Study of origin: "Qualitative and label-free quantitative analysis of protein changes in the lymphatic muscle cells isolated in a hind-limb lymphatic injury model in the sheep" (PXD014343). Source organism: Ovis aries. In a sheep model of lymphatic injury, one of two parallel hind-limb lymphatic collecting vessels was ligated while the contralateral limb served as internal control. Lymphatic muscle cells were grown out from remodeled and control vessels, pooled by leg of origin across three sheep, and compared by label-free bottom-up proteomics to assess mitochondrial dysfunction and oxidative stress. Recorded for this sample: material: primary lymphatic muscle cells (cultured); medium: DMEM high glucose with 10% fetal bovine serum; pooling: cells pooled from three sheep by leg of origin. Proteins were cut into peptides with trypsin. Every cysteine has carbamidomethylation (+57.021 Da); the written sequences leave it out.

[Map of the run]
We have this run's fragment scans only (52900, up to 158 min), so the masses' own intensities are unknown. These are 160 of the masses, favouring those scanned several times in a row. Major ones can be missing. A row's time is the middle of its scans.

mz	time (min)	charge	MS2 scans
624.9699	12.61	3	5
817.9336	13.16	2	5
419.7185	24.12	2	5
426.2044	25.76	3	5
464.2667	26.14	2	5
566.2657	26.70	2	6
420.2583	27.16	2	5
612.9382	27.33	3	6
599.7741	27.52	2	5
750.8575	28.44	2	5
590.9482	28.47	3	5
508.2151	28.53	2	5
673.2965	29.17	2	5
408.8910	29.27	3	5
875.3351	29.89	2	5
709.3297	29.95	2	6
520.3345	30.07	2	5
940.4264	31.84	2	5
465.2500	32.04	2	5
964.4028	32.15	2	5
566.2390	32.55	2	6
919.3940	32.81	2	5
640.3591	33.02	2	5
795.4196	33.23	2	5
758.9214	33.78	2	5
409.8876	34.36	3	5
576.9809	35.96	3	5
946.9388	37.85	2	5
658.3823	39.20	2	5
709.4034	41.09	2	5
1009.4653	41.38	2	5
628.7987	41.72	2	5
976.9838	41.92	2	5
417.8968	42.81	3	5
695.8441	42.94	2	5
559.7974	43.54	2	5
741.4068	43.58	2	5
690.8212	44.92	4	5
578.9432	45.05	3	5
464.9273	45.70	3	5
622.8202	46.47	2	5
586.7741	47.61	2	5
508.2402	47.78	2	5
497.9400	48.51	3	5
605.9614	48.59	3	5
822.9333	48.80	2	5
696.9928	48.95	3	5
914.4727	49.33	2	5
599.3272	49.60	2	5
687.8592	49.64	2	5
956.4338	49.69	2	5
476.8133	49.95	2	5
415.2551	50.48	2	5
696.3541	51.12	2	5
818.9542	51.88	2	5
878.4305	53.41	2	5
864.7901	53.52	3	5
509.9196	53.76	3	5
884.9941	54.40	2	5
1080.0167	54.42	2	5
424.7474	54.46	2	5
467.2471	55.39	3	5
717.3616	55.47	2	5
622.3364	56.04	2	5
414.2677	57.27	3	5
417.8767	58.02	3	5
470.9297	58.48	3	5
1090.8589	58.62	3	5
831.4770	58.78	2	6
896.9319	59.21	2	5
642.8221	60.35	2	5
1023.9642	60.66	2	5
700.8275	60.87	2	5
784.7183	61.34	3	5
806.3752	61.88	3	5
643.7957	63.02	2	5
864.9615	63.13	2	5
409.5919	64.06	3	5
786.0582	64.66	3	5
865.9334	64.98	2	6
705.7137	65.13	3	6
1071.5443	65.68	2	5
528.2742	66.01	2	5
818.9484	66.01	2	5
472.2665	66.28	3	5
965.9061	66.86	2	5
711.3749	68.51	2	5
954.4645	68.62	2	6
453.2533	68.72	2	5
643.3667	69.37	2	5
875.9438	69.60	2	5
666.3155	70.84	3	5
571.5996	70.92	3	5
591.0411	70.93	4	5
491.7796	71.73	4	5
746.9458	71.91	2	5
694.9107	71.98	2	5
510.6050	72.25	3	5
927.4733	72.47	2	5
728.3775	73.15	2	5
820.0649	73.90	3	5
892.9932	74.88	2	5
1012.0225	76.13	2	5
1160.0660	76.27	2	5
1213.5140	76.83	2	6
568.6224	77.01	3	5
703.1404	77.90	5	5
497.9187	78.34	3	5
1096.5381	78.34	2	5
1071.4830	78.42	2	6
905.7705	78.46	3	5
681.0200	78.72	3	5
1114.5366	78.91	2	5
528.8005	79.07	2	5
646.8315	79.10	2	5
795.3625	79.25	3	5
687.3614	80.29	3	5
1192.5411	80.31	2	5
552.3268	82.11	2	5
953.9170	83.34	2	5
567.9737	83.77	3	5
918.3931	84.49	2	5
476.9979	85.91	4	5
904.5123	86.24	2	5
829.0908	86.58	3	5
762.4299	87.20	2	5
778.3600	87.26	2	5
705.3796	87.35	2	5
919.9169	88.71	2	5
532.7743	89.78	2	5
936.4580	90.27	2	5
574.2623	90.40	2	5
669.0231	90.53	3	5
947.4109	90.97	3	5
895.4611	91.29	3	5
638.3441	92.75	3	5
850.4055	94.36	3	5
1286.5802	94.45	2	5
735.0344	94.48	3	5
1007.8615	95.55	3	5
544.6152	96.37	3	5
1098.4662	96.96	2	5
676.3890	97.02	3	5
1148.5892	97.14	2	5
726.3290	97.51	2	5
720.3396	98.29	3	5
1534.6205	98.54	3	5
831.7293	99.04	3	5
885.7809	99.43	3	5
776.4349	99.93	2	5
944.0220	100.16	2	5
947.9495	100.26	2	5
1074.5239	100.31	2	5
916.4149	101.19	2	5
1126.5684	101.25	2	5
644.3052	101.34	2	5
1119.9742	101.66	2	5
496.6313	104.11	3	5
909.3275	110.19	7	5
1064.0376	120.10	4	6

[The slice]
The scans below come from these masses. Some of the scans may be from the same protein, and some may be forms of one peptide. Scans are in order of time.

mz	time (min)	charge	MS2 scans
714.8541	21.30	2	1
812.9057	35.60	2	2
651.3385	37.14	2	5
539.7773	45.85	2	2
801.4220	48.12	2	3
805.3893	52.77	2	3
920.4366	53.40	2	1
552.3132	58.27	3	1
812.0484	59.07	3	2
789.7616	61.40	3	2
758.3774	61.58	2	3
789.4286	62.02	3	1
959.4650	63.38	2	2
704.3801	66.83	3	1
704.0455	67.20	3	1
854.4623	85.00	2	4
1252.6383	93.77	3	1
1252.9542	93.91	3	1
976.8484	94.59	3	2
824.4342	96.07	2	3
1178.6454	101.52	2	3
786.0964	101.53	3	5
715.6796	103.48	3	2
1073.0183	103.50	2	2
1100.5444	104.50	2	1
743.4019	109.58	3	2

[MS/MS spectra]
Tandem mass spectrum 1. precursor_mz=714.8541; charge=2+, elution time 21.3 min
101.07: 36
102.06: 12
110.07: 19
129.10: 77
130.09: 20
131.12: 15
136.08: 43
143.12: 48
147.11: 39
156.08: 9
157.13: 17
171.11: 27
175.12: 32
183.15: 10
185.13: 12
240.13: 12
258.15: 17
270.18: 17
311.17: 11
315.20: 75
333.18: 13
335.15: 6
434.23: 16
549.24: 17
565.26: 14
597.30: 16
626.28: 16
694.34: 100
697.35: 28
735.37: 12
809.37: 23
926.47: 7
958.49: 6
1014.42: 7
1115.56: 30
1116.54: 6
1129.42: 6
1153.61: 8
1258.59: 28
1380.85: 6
Peak labels: 102.06: immonium E, 129.10: y1-H2O, 130.09: y1-NH3, 136.08: immonium Y, 143.12: a2, 147.11: y1, 171.11: b2, 258.15: y2-H2O, 311.17: b4-H2O, 333.18: y3, 434.23: y4, 694.34: y6, 735.37: b7, 809.37: y7, 1258.59: y11
Top candidate: AVTGYKDPYTGEK (99%)
Protein: Plectin (PLEC, A0AC11DDR3)

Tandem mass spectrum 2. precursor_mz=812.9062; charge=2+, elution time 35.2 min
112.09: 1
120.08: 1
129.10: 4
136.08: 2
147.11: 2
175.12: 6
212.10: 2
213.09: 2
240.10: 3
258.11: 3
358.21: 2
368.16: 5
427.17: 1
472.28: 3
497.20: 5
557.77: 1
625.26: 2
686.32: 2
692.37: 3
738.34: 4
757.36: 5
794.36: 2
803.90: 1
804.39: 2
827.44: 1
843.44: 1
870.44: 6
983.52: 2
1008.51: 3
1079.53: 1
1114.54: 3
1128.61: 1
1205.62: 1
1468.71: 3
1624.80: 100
Peak labels: 112.09: immonium R-NH3, 175.12: y1, 212.10: a2, 240.10: b2, 368.16: b3, 497.20: b4, 625.26: b5, 686.32: y5-NH3, 738.34: b6, 757.36: y6-NH3, 803.90: parent-H2O++, 804.39: parent-NH3++, 870.44: y7-NH3, 983.52: y8-NH3, 1128.61: y9, 1624.80: parent
Top candidate: [Gln->pyro-Glu]-QQQEQLLAEENRR (99%)
Protein: Plectin (PLEC, A0AC11DDR3)

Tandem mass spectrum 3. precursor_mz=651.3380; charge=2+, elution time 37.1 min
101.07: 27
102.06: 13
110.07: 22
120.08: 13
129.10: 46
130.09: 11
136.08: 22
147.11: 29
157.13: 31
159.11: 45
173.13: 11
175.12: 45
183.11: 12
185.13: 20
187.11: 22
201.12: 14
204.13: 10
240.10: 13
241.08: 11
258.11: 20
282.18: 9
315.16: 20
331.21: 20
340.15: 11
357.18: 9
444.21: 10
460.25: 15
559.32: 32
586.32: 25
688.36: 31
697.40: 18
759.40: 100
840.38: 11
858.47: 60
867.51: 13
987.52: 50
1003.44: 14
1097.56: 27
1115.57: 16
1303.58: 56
Peak labels: 101.07: immonium Q, 102.06: immonium E, 159.11: a2, 175.12: y1, 187.11: b2, 240.10: internal QE-H2O, 258.11: internal QE, 315.16: b3, 331.21: y3, 357.18: internal VQE, 444.21: b4, 460.25: y4, 559.32: y5, 688.36: y6, 759.40: y7, 858.47: y8, 987.52: y9, 1097.56: y10-H2O, 1115.57: y10
Top candidate: SVQEVAEVEGVR (99%)
Protein: Plectin (PLEC, A0AC11DDR3)

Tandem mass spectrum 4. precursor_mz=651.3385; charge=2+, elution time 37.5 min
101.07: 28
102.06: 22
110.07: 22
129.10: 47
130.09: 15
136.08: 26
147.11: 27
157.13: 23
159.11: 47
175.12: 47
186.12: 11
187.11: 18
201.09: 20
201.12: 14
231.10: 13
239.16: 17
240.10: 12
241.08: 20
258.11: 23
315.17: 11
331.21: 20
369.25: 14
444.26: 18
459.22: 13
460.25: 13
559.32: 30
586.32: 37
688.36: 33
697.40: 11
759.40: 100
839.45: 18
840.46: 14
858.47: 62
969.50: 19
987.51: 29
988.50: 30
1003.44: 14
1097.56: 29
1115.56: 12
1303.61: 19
Same precursor as scan 3 and at about the same time. The peaks in common include that scan's y3, y4, y5, y6, y7, y8, y9 and y10.
Peak labels: 101.07: immonium Q, 102.06: immonium E, 159.11: a2, 175.12: y1, 187.11: b2, 201.09: internal AE, 240.10: internal QE-H2O, 258.11: internal QE, 315.17: b3, 331.21: y3, 460.25: y4, 559.32: y5, 688.36: y6, 759.40: y7, 840.46: y8-H2O, 858.47: y8, 969.50: y9-H2O, 987.51: y9, 1097.56: y10-H2O, 1115.56: y10
Top candidate: SVQEVAEVEGVR (99%)
Protein: Plectin (PLEC, A0AC11DDR3)

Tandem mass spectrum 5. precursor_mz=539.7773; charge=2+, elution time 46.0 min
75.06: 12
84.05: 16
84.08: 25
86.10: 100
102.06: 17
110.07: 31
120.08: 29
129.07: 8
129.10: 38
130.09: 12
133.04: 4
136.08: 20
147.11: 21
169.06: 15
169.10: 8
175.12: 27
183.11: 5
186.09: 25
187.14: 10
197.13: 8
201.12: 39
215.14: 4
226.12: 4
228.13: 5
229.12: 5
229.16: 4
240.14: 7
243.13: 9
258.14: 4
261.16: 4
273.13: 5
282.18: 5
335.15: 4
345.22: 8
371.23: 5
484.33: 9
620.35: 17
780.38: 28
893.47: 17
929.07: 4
Peak labels: 84.05: immonium Q-NH3, 86.10: immonium L/I, 120.08: immonium F, 133.04: immonium C(cam), 169.06: b2-NH3, 175.12: y1, 186.09: b2, 345.22: y3, 620.35: y5, 780.38: y6, 893.47: y7
Top candidate: GQLCFQGLR (99%)
Protein: Plectin (PLEC, A0AC11DDR3)

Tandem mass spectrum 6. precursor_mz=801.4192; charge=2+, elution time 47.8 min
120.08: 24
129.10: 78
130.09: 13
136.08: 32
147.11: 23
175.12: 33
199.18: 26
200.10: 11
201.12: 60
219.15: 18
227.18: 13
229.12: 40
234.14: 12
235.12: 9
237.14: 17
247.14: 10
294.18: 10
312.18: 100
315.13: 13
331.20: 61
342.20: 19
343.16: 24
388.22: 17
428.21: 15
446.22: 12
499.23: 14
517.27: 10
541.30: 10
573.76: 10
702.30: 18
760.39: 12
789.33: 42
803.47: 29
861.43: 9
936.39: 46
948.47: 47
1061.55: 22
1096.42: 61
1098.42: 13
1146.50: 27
Peak labels: 129.10: y1-H2O, 130.09: y1-NH3, 147.11: y1, 199.18: a2, 227.18: b2, 234.14: y2, 315.13: internal DAQ, 331.20: y3, 342.20: b3, 428.21: y4-H2O, 446.22: y4, 541.30: b5, 760.39: y8, 861.43: y9, 948.47: y10, 1061.55: y11
Top candidate: LLDAQLSTGGTVDPSK (99%)
Protein: Plectin (PLEC, A0AC11DDR3)

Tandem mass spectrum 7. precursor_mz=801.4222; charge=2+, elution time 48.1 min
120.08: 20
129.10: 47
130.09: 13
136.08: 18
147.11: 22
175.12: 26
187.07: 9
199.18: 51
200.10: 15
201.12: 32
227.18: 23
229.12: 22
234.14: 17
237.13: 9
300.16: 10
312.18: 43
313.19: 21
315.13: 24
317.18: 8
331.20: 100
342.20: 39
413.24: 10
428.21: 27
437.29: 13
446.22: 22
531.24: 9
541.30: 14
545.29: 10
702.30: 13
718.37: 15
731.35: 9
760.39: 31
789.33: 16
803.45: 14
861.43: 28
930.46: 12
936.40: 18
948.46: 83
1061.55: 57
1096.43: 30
The same precursor as scan 6 and at about the same time. Shared peaks include scan 6's y1, y2, y3, y4, y8, y9, y10 and y11.
Peak labels: 129.10: y1-H2O, 130.09: y1-NH3, 147.11: y1, 187.07: internal DA, 199.18: a2, 200.10: internal AQ, 201.12: internal LS, 227.18: b2, 229.12: internal LD, 234.14: y2, 300.16: internal LDA, 313.19: y3-H2O, 315.13: internal DAQ, 331.20: y3, 342.20: b3, 413.24: b4, 428.21: y4-H2O, 446.22: y4, 541.30: b5, 545.29: y5, 760.39: y8, 861.43: y9, 930.46: y10-H2O, 948.46: y10, 1061.55: y11
Top candidate: LLDAQLSTGGTVDPSK (99%)
Protein: Plectin (PLEC, A0AC11DDR3)

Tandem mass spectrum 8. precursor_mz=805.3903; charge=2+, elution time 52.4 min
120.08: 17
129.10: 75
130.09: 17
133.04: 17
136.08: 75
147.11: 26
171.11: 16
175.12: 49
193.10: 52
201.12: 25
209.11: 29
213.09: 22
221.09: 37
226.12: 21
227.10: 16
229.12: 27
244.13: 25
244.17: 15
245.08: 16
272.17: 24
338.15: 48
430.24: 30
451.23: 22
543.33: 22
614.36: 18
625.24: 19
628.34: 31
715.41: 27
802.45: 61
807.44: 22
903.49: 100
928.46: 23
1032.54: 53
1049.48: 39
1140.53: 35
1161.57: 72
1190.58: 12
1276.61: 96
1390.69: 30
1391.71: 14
Peak labels: 136.08: immonium Y, 175.12: y1, 193.10: a2, 201.12: internal LS, 221.09: b2, 229.12: internal LD, 245.08: internal DE, 272.17: y2, 430.24: y4, 543.33: y5, 614.36: y6, 715.41: y7, 802.45: y8, 903.49: y9, 1032.54: y10, 1161.57: y11, 1276.61: y12
Top candidate: GYLDEETSTALSAPR (99%)
Protein: Plectin (PLEC, A0AC11DDR3)

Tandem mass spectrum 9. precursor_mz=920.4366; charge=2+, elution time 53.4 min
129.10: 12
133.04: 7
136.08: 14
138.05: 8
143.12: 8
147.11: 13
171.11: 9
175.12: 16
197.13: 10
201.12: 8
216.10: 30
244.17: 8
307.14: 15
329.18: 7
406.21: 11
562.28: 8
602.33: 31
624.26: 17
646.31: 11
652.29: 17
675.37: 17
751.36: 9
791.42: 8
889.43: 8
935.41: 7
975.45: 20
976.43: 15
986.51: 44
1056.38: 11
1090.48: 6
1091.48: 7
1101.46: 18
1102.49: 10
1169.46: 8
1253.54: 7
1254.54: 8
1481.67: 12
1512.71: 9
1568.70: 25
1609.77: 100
Peak labels: 133.04: immonium C(cam), 175.12: y1, 562.28: y4, 624.26: internal PPQGED, 675.37: y5, 986.51: y8, 1512.71: y13, 1609.77: y14
Top candidate: TEPPQGEDPVDICNLR (90%)
Protein: SH3 and PX domains 2B (SH3PXD2B, A0AC11DJ16)

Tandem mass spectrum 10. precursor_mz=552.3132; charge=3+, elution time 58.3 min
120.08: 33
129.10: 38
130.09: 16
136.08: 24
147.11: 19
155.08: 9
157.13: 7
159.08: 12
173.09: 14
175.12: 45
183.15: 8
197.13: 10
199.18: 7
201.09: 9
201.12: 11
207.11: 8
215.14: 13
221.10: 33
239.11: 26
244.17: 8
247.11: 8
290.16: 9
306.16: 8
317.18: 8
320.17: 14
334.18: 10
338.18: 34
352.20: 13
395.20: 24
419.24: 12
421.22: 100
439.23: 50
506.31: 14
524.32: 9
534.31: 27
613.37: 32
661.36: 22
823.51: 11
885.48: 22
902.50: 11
Peak labels: -
Top candidate: unidentified

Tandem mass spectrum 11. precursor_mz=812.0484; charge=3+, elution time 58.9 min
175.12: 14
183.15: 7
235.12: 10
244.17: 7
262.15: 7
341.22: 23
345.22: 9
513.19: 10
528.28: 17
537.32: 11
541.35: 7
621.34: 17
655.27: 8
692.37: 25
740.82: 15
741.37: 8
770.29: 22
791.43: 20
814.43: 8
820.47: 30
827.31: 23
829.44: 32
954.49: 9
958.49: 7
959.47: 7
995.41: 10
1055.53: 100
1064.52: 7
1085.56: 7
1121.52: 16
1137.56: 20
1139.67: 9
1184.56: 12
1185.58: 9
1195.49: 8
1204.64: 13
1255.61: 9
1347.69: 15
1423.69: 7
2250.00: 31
Peak labels: 175.12: y1, 345.22: y3, 513.19: internal PN[Deamidated]GQD, 621.34: y5, 692.37: y6, 829.44: y7, 958.49: y8, 1055.53: y9, 1121.52: b23-H2O++, 1184.56: y10, 1255.61: y11, 1423.69: y13, 2250.00: y22
Top candidate: ALPN[Deamidated]GQDAADGPAAEPEHAFEGLR (80%) or ALPNGQDAADGPAAEPEHAFEGLR via the M+1 peak (5%)
Either deamidation, or the instrument picked a heavier isotope.
Protein: Plectin (PLEC, A0AC11DDR3)

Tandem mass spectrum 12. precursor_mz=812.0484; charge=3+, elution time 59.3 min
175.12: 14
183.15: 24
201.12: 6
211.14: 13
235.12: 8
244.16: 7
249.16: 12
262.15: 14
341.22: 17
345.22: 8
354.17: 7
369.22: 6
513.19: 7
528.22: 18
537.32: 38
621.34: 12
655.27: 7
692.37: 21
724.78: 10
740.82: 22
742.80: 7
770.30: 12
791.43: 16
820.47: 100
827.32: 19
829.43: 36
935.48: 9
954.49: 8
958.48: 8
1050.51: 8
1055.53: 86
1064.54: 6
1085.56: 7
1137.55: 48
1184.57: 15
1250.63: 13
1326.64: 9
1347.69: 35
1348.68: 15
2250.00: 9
Peak labels: 175.12: y1, 345.22: y3, 513.19: internal PN[Deamidated]GQD, 621.34: y5, 692.37: y6, 829.43: y7, 958.48: y8, 1055.53: y9, 1184.57: y10, 1326.64: y12, 2250.00: y22
Top candidate: ALPN[Deamidated]GQDAADGPAAEPEHAFEGLR (80%) or ALPNGQDAADGPAAEPEHAFEGLR via the M+1 peak (5%)
Either deamidation, or the instrument picked a heavier isotope.
Protein: Plectin (PLEC, A0AC11DDR3)

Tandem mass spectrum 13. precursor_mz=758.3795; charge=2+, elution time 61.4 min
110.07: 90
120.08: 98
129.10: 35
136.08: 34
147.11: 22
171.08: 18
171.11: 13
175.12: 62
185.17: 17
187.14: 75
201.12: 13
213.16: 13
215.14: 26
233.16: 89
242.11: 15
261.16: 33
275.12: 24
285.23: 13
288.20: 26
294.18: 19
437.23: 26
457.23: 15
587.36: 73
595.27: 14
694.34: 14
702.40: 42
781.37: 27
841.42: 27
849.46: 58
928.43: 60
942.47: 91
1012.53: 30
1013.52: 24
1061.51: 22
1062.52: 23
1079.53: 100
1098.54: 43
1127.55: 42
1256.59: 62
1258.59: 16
Peak labels: -
Top candidate: unknown

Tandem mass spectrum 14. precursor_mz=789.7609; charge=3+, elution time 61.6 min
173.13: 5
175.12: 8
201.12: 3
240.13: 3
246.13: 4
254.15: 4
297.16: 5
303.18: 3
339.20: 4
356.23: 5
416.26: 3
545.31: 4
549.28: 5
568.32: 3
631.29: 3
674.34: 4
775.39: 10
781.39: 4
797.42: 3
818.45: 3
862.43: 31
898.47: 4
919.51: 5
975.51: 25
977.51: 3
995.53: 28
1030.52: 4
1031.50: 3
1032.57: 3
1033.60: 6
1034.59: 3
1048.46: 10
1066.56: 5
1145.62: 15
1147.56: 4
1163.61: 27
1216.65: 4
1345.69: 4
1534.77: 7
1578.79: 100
Peak labels: 175.12: y1, 240.13: b2-NH3, 254.15: b5-NH3++, 297.16: internal PAQ, 303.18: y2, 339.20: b3-NH3, 356.23: b3, 416.26: y3, 545.31: y4, 674.34: y5, 775.39: y6, 862.43: y7, 975.51: y8, 1145.62: y10, 1216.65: y11, 1345.69: y12
Top candidate: QKVPAQQLQEAGILSTEELQR via the M+1 peak (95%)
Protein: Plectin (PLEC, A0AC11DDR3)

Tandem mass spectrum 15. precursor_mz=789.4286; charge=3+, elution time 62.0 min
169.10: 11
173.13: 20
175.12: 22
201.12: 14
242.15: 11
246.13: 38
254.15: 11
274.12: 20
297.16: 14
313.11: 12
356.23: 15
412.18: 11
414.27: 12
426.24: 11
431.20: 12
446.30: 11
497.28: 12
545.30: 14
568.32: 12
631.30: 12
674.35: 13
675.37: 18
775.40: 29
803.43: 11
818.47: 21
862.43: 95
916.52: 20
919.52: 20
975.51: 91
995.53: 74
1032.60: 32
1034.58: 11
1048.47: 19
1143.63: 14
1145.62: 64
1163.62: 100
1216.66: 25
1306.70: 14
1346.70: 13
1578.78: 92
Peak labels: 175.12: y1, 242.15: internal AGI, 254.15: b5-NH3++, 297.16: internal PAQ, 356.23: b3, 545.30: y4, 674.35: y5, 775.40: y6, 862.43: y7, 975.51: y8, 1145.62: y10, 1216.66: y11
Top candidate: QKVPAQQLQEAGILSTEELQR (90%)
Protein: Plectin (PLEC, A0AC11DDR3)
Likely also present: CIYNLLQSSSPAVK, charge 2, m/z 790.41; its peaks: 274.12: b2, 414.27: y4, 675.37: y7, 803.43: y8, 916.52: y9, 1143.63: y11, 1306.70: y12

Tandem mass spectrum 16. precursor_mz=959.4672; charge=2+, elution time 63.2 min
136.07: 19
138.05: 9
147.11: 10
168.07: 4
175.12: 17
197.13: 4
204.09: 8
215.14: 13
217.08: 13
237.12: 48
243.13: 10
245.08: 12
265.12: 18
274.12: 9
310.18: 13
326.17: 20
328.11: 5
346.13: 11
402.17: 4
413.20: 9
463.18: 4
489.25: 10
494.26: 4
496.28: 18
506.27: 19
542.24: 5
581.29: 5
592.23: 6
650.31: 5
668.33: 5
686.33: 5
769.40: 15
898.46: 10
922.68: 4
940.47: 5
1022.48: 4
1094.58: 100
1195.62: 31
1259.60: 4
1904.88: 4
Peak labels: 147.11: y1, 197.13: internal PV, 215.14: internal LT, 217.08: internal TD, 237.12: a2, 243.13: internal EL, 245.08: internal DE, 265.12: b2, 310.18: y2, 326.17: internal PVE, 328.11: internal TDE-H2O, 346.13: internal TDE, 413.20: internal PVES, 463.18: b4-H2O, 496.28: y4, 592.23: b5-H2O, 769.40: y7, 898.46: y8, 1094.58: y10, 1195.62: y11
Top candidate: TYTDELTPVESSVSVYK (99%)
Protein: NADH:ubiquinone oxidoreductase core subunit S3 (NDUFS3, A0AC11BTE5)

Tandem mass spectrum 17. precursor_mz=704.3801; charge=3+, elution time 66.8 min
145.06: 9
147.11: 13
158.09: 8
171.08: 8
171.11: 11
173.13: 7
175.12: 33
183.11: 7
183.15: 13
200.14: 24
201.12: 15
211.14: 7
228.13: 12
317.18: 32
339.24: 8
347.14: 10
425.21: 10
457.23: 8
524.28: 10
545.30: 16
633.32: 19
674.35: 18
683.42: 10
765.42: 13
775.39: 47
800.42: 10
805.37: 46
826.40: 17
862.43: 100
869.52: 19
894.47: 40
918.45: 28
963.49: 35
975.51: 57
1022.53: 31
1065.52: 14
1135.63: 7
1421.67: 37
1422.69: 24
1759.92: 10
Peak labels: 158.09: y1-NH3, 171.11: internal GI, 173.13: internal LS-CO, 175.12: y1, 183.11: internal LS-H2O, 201.12: internal LS, 425.21: internal PAQQ, 524.28: b5, 545.30: y4, 674.35: y5, 765.42: b7, 775.39: y6, 862.43: y7, 894.47: b8, 975.51: y8, 1022.53: b10, 1135.63: b11
Top candidate: VPAQQLQEAGILSTEELQR via the M+1 peak (98%)
Protein: Plectin (PLEC, A0AC11DDR3)

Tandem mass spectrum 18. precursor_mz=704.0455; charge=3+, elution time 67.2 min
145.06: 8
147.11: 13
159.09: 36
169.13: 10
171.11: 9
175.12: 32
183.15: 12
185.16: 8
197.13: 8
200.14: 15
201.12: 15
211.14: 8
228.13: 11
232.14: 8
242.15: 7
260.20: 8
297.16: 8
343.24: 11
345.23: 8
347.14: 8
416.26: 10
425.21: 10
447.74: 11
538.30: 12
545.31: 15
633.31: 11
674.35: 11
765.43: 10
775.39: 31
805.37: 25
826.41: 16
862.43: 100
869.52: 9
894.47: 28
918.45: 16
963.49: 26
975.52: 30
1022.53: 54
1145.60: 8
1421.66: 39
Against scan 15, the neutral mass is about 256.15 Da lighter. Shared peaks include that scan's y1, y4, y5, y6, y7, y8 and y10.
Peak labels: 169.13: a2, 171.11: internal GI, 175.12: y1, 197.13: b2, 201.12: internal LS, 242.15: internal QL, 297.16: internal PAQ, 416.26: y3, 425.21: internal PAQQ, 538.30: internal PAQQL, 545.31: y4, 674.35: y5, 765.43: b7, 775.39: y6, 862.43: y7, 894.47: b8, 975.52: y8, 1022.53: b10, 1145.60: y10
Top candidate: VPAQQLQEAGILSTEELQR (99%)
Protein: Plectin (PLEC, A0AC11DDR3)

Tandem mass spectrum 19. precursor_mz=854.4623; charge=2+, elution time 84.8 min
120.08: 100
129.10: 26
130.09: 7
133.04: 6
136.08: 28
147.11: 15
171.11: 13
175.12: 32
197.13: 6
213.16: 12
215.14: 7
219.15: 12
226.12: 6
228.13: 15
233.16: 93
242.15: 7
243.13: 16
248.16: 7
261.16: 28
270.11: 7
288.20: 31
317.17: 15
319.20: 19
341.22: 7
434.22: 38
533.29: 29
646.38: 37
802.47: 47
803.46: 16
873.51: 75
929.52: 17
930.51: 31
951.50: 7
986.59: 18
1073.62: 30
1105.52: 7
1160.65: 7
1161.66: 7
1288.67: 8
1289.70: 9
Peak labels: 120.08: immonium F, 129.10: y1-H2O, 130.09: y1-NH3, 147.11: y1, 213.16: internal VL, 215.14: internal LE-CO, 228.13: internal AGV, 233.16: a2, 242.15: internal IAG, 243.13: internal LE, 248.16: y2, 261.16: b2, 319.20: y3, 341.22: internal IAGV, 434.22: y4, 533.29: y5, 646.38: y6, 802.47: y8, 873.51: y9, 986.59: y10, 1073.62: y11, 1160.65: y12, 1161.66: y12 iso1
Top candidate: FLEGTSSIAGVLVDATK (99%)
Protein: Plectin (PLEC, A0AC11DDR3)

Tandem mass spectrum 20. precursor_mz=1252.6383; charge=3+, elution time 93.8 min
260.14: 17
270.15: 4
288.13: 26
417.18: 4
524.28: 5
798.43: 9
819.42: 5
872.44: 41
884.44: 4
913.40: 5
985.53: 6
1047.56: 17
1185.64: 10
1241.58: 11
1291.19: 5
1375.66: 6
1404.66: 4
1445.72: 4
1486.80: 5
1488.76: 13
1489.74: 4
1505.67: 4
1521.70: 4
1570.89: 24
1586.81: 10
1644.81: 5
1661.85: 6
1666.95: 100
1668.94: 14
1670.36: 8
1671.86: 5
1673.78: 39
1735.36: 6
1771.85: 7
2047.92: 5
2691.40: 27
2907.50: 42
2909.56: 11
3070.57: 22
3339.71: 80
Peak labels: 260.14: a2, 270.15: internal PAT, 288.13: b2, 417.18: b3, 872.44: y8, 985.53: y9, 1185.64: y11, 1445.72: y26-NH3++, 1661.85: y30-NH3++, 1666.95: y16, 1670.36: y30++, 2907.50: y26, 3070.57: y27, 3339.71: y30
Top candidate: TWEPATYSQLQQQCRPDPLTGLSLLPLSEEAAR (90%)
Protein: Plectin (PLEC, A0AC11DDR3)

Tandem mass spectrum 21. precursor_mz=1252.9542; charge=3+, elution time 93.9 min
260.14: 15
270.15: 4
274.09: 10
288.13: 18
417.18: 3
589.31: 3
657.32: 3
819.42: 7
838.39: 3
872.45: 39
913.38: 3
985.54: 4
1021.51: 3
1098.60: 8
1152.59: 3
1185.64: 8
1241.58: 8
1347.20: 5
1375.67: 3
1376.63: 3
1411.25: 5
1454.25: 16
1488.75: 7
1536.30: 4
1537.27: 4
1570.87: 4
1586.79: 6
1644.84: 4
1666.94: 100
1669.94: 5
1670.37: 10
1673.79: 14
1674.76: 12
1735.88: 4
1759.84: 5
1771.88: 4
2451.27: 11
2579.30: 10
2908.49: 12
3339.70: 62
Peak labels: 260.14: a2, 270.15: internal PAT, 288.13: b2, 417.18: b3, 872.45: y8, 985.54: y9, 1098.60: y10, 1185.64: y11, 1454.25: y26++, 1666.94: y16, 1670.37: y30++, 2451.27: y22, 2579.30: y23, 3339.70: y30
Top candidate: TWEPATYSQLQQQCRPDPLTGLSLLPLSEEAAR via the M+1 peak (45%) or TWEPATYSQLQ[Deamidated]QQCRPDPLTGLSLLPLSEEAAR (25%) or TWEPATYSQLQQQ[Deamidated]CRPDPLTGLSLLPLSEEAAR (10%) or TWEPATYSQLQQ[Deamidated]QCRPDPLTGLSLLPLSEEAAR (5%)
Protein: Plectin (PLEC, A0AC11DDR3)

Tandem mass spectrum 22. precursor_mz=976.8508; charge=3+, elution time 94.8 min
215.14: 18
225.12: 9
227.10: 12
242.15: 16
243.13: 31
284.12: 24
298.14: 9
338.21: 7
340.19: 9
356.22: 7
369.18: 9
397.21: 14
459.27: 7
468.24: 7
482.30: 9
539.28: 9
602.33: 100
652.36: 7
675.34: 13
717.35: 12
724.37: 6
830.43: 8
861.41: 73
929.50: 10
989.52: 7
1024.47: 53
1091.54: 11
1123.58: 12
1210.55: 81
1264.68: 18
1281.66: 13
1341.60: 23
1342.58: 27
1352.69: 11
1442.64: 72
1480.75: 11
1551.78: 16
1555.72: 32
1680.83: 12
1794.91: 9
Peak labels: 215.14: a2, 225.12: b2-H2O, 242.15: internal AAV, 243.13: b2, 298.14: internal PEA, 338.21: b3-H2O, 356.22: b3, 369.18: internal PEAA, 468.24: internal LQPE, 539.28: internal PEAAVA, 602.33: y6, 717.35: y7, 830.43: y8, 929.50: y9, 989.52: y20++, 1123.58: y11, 1281.66: y13, 1352.69: y14, 1480.75: y15, 1551.78: y16, 1680.83: y17
Top candidate: ELLQPEAAVALLEAQAGTGHVIDPATSAR (90%)
Protein: Plectin (PLEC, A0AC11DDR3)
Likely also present: GPELLTM[Oxidation]WFGESEANVR, charge 2, m/z 976.46; its peaks: 284.12: b3, 397.21: b4, 459.27: y4, 675.34: y6, 861.41: y8, 1442.64: y12, 1555.72: y13

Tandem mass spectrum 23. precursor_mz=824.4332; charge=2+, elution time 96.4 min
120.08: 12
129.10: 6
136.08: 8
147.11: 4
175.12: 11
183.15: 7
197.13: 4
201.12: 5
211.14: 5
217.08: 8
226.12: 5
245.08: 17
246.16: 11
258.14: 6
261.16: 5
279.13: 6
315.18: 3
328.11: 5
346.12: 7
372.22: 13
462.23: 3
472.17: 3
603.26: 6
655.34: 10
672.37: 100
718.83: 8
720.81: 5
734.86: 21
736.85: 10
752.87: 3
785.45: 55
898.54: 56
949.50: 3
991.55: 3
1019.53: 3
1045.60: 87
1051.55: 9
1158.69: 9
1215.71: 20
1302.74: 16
Peak labels: 120.08: immonium F, 175.12: y1, 183.15: internal LP-CO, 201.12: internal LS, 211.14: internal LP, 217.08: a2, 245.08: b2, 246.16: y2, 258.14: internal SGL, 261.16: internal LF, 328.11: b3-H2O, 346.12: b3, 462.23: y4, 472.17: b5-H2O, 603.26: b6, 655.34: y6-NH3, 672.37: y6, 785.45: y7, 898.54: y8, 1045.60: y9, 1158.69: y10, 1215.71: y11, 1302.74: y12
Top candidate: DETSGLFLLPLSEAR (99%)
Protein: Plectin (PLEC, A0AC11DDR3)

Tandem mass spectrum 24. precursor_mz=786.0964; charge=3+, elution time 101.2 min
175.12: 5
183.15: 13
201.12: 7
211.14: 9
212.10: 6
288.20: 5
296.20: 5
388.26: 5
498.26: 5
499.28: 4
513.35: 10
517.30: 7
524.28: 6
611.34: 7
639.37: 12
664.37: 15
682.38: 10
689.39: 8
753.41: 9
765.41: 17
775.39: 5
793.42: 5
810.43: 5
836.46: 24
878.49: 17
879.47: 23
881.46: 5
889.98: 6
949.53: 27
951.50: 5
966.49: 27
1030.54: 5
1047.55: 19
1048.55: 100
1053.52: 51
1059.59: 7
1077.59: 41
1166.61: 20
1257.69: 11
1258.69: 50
Peak labels: 201.12: internal LS, 388.26: y3, 498.26: internal PASEL, 499.28: y4-H2O, 517.30: y4, 664.37: y5, 765.41: b8, 775.39: y6-NH3, 878.49: b9, 879.47: y7, 949.53: b10, 966.49: y8, 1053.52: y9, 1059.59: b12-H2O, 1077.59: b12, 1166.61: y10
Top candidate: APVPASELLAAGILSSSQFEQLK (99%)
Protein: Plectin (PLEC, A0AC11DDR3)

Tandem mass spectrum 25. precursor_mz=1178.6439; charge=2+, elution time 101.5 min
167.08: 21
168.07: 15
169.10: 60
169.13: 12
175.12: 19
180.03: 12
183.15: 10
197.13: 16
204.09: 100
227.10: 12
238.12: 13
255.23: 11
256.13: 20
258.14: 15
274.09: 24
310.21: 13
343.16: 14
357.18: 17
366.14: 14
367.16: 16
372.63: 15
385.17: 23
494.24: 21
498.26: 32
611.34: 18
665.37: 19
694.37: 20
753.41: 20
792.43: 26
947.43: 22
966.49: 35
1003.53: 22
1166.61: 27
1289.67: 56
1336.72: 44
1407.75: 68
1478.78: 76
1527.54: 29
Peak labels: 169.10: b2, 238.12: internal PAS-H2O, 256.13: internal PAS, 385.17: internal PASE, 498.26: internal PASEL, 611.34: internal PASELL, 792.43: y6, 966.49: y8, 1166.61: y10, 1336.72: y12, 1407.75: y13, 1478.78: y14
Top candidate: APVPASELLAAGILSSSQFEQLK (90%)
Protein: Plectin (PLEC, A0AC11DDR3)

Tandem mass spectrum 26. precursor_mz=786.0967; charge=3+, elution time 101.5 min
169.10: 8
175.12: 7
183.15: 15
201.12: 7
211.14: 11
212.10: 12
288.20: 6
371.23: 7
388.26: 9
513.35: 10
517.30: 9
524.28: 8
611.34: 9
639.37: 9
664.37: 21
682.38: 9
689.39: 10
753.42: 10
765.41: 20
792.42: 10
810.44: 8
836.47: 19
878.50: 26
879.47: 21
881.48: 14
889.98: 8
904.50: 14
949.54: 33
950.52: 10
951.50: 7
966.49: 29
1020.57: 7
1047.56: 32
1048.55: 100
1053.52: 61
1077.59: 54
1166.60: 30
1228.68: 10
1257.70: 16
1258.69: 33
Same precursor as scan 24 and at about the same time. The peaks in common include that scan's b10, b12, y3, y4, y5, y8, y9 and y10.
Peak labels: 169.10: b2, 201.12: internal LS, 371.23: y3-NH3, 388.26: y3, 517.30: y4, 611.34: internal PASELL, 664.37: y5, 765.41: b8, 792.42: y6, 878.50: b9, 949.54: b10, 966.49: y8, 1020.57: b11, 1053.52: y9, 1077.59: b12, 1166.60: y10
Top candidate: APVPASELLAAGILSSSQFEQLK (99%)
Protein: Plectin (PLEC, A0AC11DDR3)

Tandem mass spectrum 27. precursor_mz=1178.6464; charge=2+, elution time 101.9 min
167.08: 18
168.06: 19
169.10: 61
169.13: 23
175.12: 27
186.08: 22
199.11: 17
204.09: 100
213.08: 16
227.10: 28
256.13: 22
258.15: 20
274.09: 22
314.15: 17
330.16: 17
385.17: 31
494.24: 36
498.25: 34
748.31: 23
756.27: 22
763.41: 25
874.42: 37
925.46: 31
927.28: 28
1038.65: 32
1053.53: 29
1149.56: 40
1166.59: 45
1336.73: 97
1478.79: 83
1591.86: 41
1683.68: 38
Same precursor as scan 25 and at about the same time. Recurring here: scan 25's b2, y10, y12 and y14.
Peak labels: 169.10: b2, 256.13: internal PAS, 330.16: internal SEL, 385.17: internal PASE, 498.25: internal PASEL, 1053.53: y9, 1166.59: y10, 1336.73: y12, 1478.79: y14, 1591.86: y15
Top candidate: APVPASELLAAGILSSSQFEQLK (90%)
Protein: Plectin (PLEC, A0AC11DDR3)

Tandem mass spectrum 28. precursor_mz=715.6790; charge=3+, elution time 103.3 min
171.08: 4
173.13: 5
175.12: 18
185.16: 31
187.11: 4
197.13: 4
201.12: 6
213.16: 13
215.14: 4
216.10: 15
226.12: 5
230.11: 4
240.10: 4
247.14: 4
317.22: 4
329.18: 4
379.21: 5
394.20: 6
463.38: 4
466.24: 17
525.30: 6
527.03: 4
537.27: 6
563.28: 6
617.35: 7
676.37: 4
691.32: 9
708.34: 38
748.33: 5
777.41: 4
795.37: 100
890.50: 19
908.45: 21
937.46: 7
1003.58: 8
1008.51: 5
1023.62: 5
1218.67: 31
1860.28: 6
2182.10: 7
Peak labels: 173.13: internal LS-CO, 175.12: y1, 197.13: internal TL-H2O, 201.12: internal LS, 215.14: internal TL, 216.10: internal ASG, 230.11: b3, 379.21: y3, 466.24: y4, 525.30: b6-H2O, 537.27: y5, 691.32: y7-NH3, 708.34: y7, 795.37: y8, 908.45: y9
Top candidate: AGTLSITEFADMLSGNASGFR (90%)
Protein: Plectin (PLEC, A0AC11DDR3)

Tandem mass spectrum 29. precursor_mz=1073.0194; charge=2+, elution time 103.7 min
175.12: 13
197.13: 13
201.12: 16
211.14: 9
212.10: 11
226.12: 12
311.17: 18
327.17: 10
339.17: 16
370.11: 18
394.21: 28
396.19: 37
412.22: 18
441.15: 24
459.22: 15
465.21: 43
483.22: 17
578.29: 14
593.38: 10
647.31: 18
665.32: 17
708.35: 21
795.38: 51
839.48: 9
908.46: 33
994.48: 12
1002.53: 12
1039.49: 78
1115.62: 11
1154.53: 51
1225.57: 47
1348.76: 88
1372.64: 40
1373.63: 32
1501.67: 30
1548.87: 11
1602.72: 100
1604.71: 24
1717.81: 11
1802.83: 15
The same neutral mass as scan 28, at another charge and at about the same time. Recurring here: that scan's y1, y7, y8 and y9.
Peak labels: 175.12: y1, 201.12: internal LS, 212.10: b3-H2O, 412.22: b5-H2O, 708.35: y7, 795.38: y8, 908.46: y9, 1039.49: y10, 1154.53: y11, 1225.57: y12, 1372.64: y13, 1501.67: y14, 1602.72: y15, 1802.83: y17
Top candidate: AGTLSITEFADMLSGNASGFR (99%)
Protein: Plectin (PLEC, A0AC11DDR3)

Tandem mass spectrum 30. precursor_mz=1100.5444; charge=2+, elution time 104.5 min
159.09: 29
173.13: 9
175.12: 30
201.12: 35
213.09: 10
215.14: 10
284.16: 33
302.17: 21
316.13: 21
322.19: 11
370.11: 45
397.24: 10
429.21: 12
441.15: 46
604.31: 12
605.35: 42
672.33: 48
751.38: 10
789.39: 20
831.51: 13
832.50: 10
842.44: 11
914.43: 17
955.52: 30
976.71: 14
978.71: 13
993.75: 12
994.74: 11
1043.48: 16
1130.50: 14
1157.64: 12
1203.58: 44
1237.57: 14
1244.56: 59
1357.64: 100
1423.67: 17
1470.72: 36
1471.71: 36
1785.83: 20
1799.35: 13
Peak labels: 159.09: immonium W, 173.13: a2, 175.12: y1, 201.12: b2, 215.14: internal TI, 284.16: b3-H2O, 302.17: b3, 316.13: internal WE, 397.24: b4-H2O, 429.21: internal IWE, 604.31: y5, 751.38: y6, 914.43: y7, 1043.48: y8, 1130.50: y9, 1157.64: b10, 1244.56: y10, 1357.64: y11, 1470.72: y12, 1785.83: y14
Top candidate: TVTIWELINSEYFTAEQR (99%)
Protein: Plectin (PLEC, A0AC11DDR3)

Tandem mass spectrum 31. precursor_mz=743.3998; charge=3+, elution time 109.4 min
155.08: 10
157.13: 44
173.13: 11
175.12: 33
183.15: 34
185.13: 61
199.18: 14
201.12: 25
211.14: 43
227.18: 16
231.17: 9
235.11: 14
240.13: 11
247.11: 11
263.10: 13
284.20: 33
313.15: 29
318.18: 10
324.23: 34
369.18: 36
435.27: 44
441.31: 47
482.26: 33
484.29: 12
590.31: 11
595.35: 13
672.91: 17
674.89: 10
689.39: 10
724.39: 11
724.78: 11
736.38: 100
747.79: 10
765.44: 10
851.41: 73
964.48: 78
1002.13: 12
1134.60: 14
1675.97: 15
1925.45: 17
Peak labels: 157.13: a2, 175.12: y1, 185.13: b2, 199.18: internal LL-CO, 227.18: internal LL, 240.13: internal PAA, 284.20: b3, 369.18: internal PAAE, 435.27: y3, 482.26: internal PAAEL, 595.35: internal PAAELL, 736.38: y5, 765.44: b8, 851.41: y6, 964.48: y7, 1134.60: y9
Top candidate: ALVPAAELLESGIIDWDLFR (90%)
Protein: Plectin (PLEC, A0AC11DDR3)

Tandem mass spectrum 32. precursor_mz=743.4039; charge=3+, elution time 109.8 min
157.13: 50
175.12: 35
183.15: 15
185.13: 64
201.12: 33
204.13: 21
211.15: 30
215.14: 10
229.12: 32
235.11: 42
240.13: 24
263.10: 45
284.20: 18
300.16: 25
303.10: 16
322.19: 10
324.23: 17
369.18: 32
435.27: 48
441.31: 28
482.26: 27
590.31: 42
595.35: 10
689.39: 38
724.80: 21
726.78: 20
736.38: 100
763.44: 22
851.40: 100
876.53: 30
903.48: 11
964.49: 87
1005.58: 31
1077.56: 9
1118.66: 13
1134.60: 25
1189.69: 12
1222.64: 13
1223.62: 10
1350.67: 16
The same precursor as scan 31 and at about the same time. Recurring here: scan 31's b2, b3, y1, y3, y5, y6, y7 and y9.
Peak labels: 157.13: a2, 175.12: y1, 185.13: b2, 201.12: internal ID-CO, 229.12: internal ID, 240.13: internal PAA, 284.20: b3, 322.19: y2, 369.18: internal PAAE, 435.27: y3, 482.26: internal PAAEL, 595.35: internal PAAELL, 736.38: y5, 851.40: y6, 964.49: y7, 1134.60: y9, 1350.67: y11
Top candidate: ALVPAAELLESGIIDWDLFR (99%)
Protein: Plectin (PLEC, A0AC11DDR3)

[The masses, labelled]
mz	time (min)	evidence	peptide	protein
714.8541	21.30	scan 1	AVTGYKDPYTGEK	PLEC
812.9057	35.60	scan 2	[Gln->pyro-Glu]-QQQEQLLAEENRR	PLEC
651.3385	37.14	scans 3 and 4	SVQEVAEVEGVR	PLEC
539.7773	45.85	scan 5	GQLCFQGLR	PLEC
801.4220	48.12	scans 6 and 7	LLDAQLSTGGTVDPSK	PLEC
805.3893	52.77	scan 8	GYLDEETSTALSAPR	PLEC
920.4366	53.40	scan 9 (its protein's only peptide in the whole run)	TEPPQGEDPVDICNLR	SH3PXD2B (rests on one peptide)
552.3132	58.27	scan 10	unknown	-
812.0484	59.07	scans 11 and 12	ALPN[Deamidated]GQDAADGPAAEPEHAFEGLR (uncertain)	PLEC
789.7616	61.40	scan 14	QKVPAQQLQEAGILSTEELQR via the M+1 peak	PLEC
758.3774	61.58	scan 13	unknown	-
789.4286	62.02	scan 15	QKVPAQQLQEAGILSTEELQR	PLEC
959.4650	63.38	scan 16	TYTDELTPVESSVSVYK	NDUFS3
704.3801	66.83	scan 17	VPAQQLQEAGILSTEELQR via the M+1 peak	PLEC
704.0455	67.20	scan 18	VPAQQLQEAGILSTEELQR	PLEC
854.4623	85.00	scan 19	FLEGTSSIAGVLVDATK	PLEC
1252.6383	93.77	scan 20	TWEPATYSQLQQQCRPDPLTGLSLLPLSEEAAR	PLEC
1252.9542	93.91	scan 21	TWEPATYSQLQQQCRPDPLTGLSLLPLSEEAAR via the M+1 peak (modification uncertain)	PLEC
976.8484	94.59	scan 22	ELLQPEAAVALLEAQAGTGHVIDPATSAR	PLEC
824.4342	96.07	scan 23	DETSGLFLLPLSEAR	PLEC
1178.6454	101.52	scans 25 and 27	APVPASELLAAGILSSSQFEQLK	PLEC
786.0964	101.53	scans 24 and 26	APVPASELLAAGILSSSQFEQLK	PLEC
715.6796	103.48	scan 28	AGTLSITEFADMLSGNASGFR	PLEC
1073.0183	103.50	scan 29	AGTLSITEFADMLSGNASGFR	PLEC
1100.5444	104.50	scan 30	TVTIWELINSEYFTAEQR	PLEC
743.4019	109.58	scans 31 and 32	ALVPAAELLESGIIDWDLFR	PLEC

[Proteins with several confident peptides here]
- Scans 1, 2, 3, 4, 5, 6, 7, 8, 11, 12, 14, 15, 17, 18, 19, 20, 21, 22, 23, 24, 25, 26, 27, 28, 29, 30, 31 and 32: 17 peptides of Plectin (PLEC, A0AC11DDR3). These scans cover residues 2707-2719, 2751-2795, 2897-2909, 3045-3062, 3094-3122, 3130-3141, 3171-3199, 3257-3272, 3285-3299, 3310-3342, 3434-3456, 3991-4005, 4052-4068 and 4348-4368 of its 4671 residues.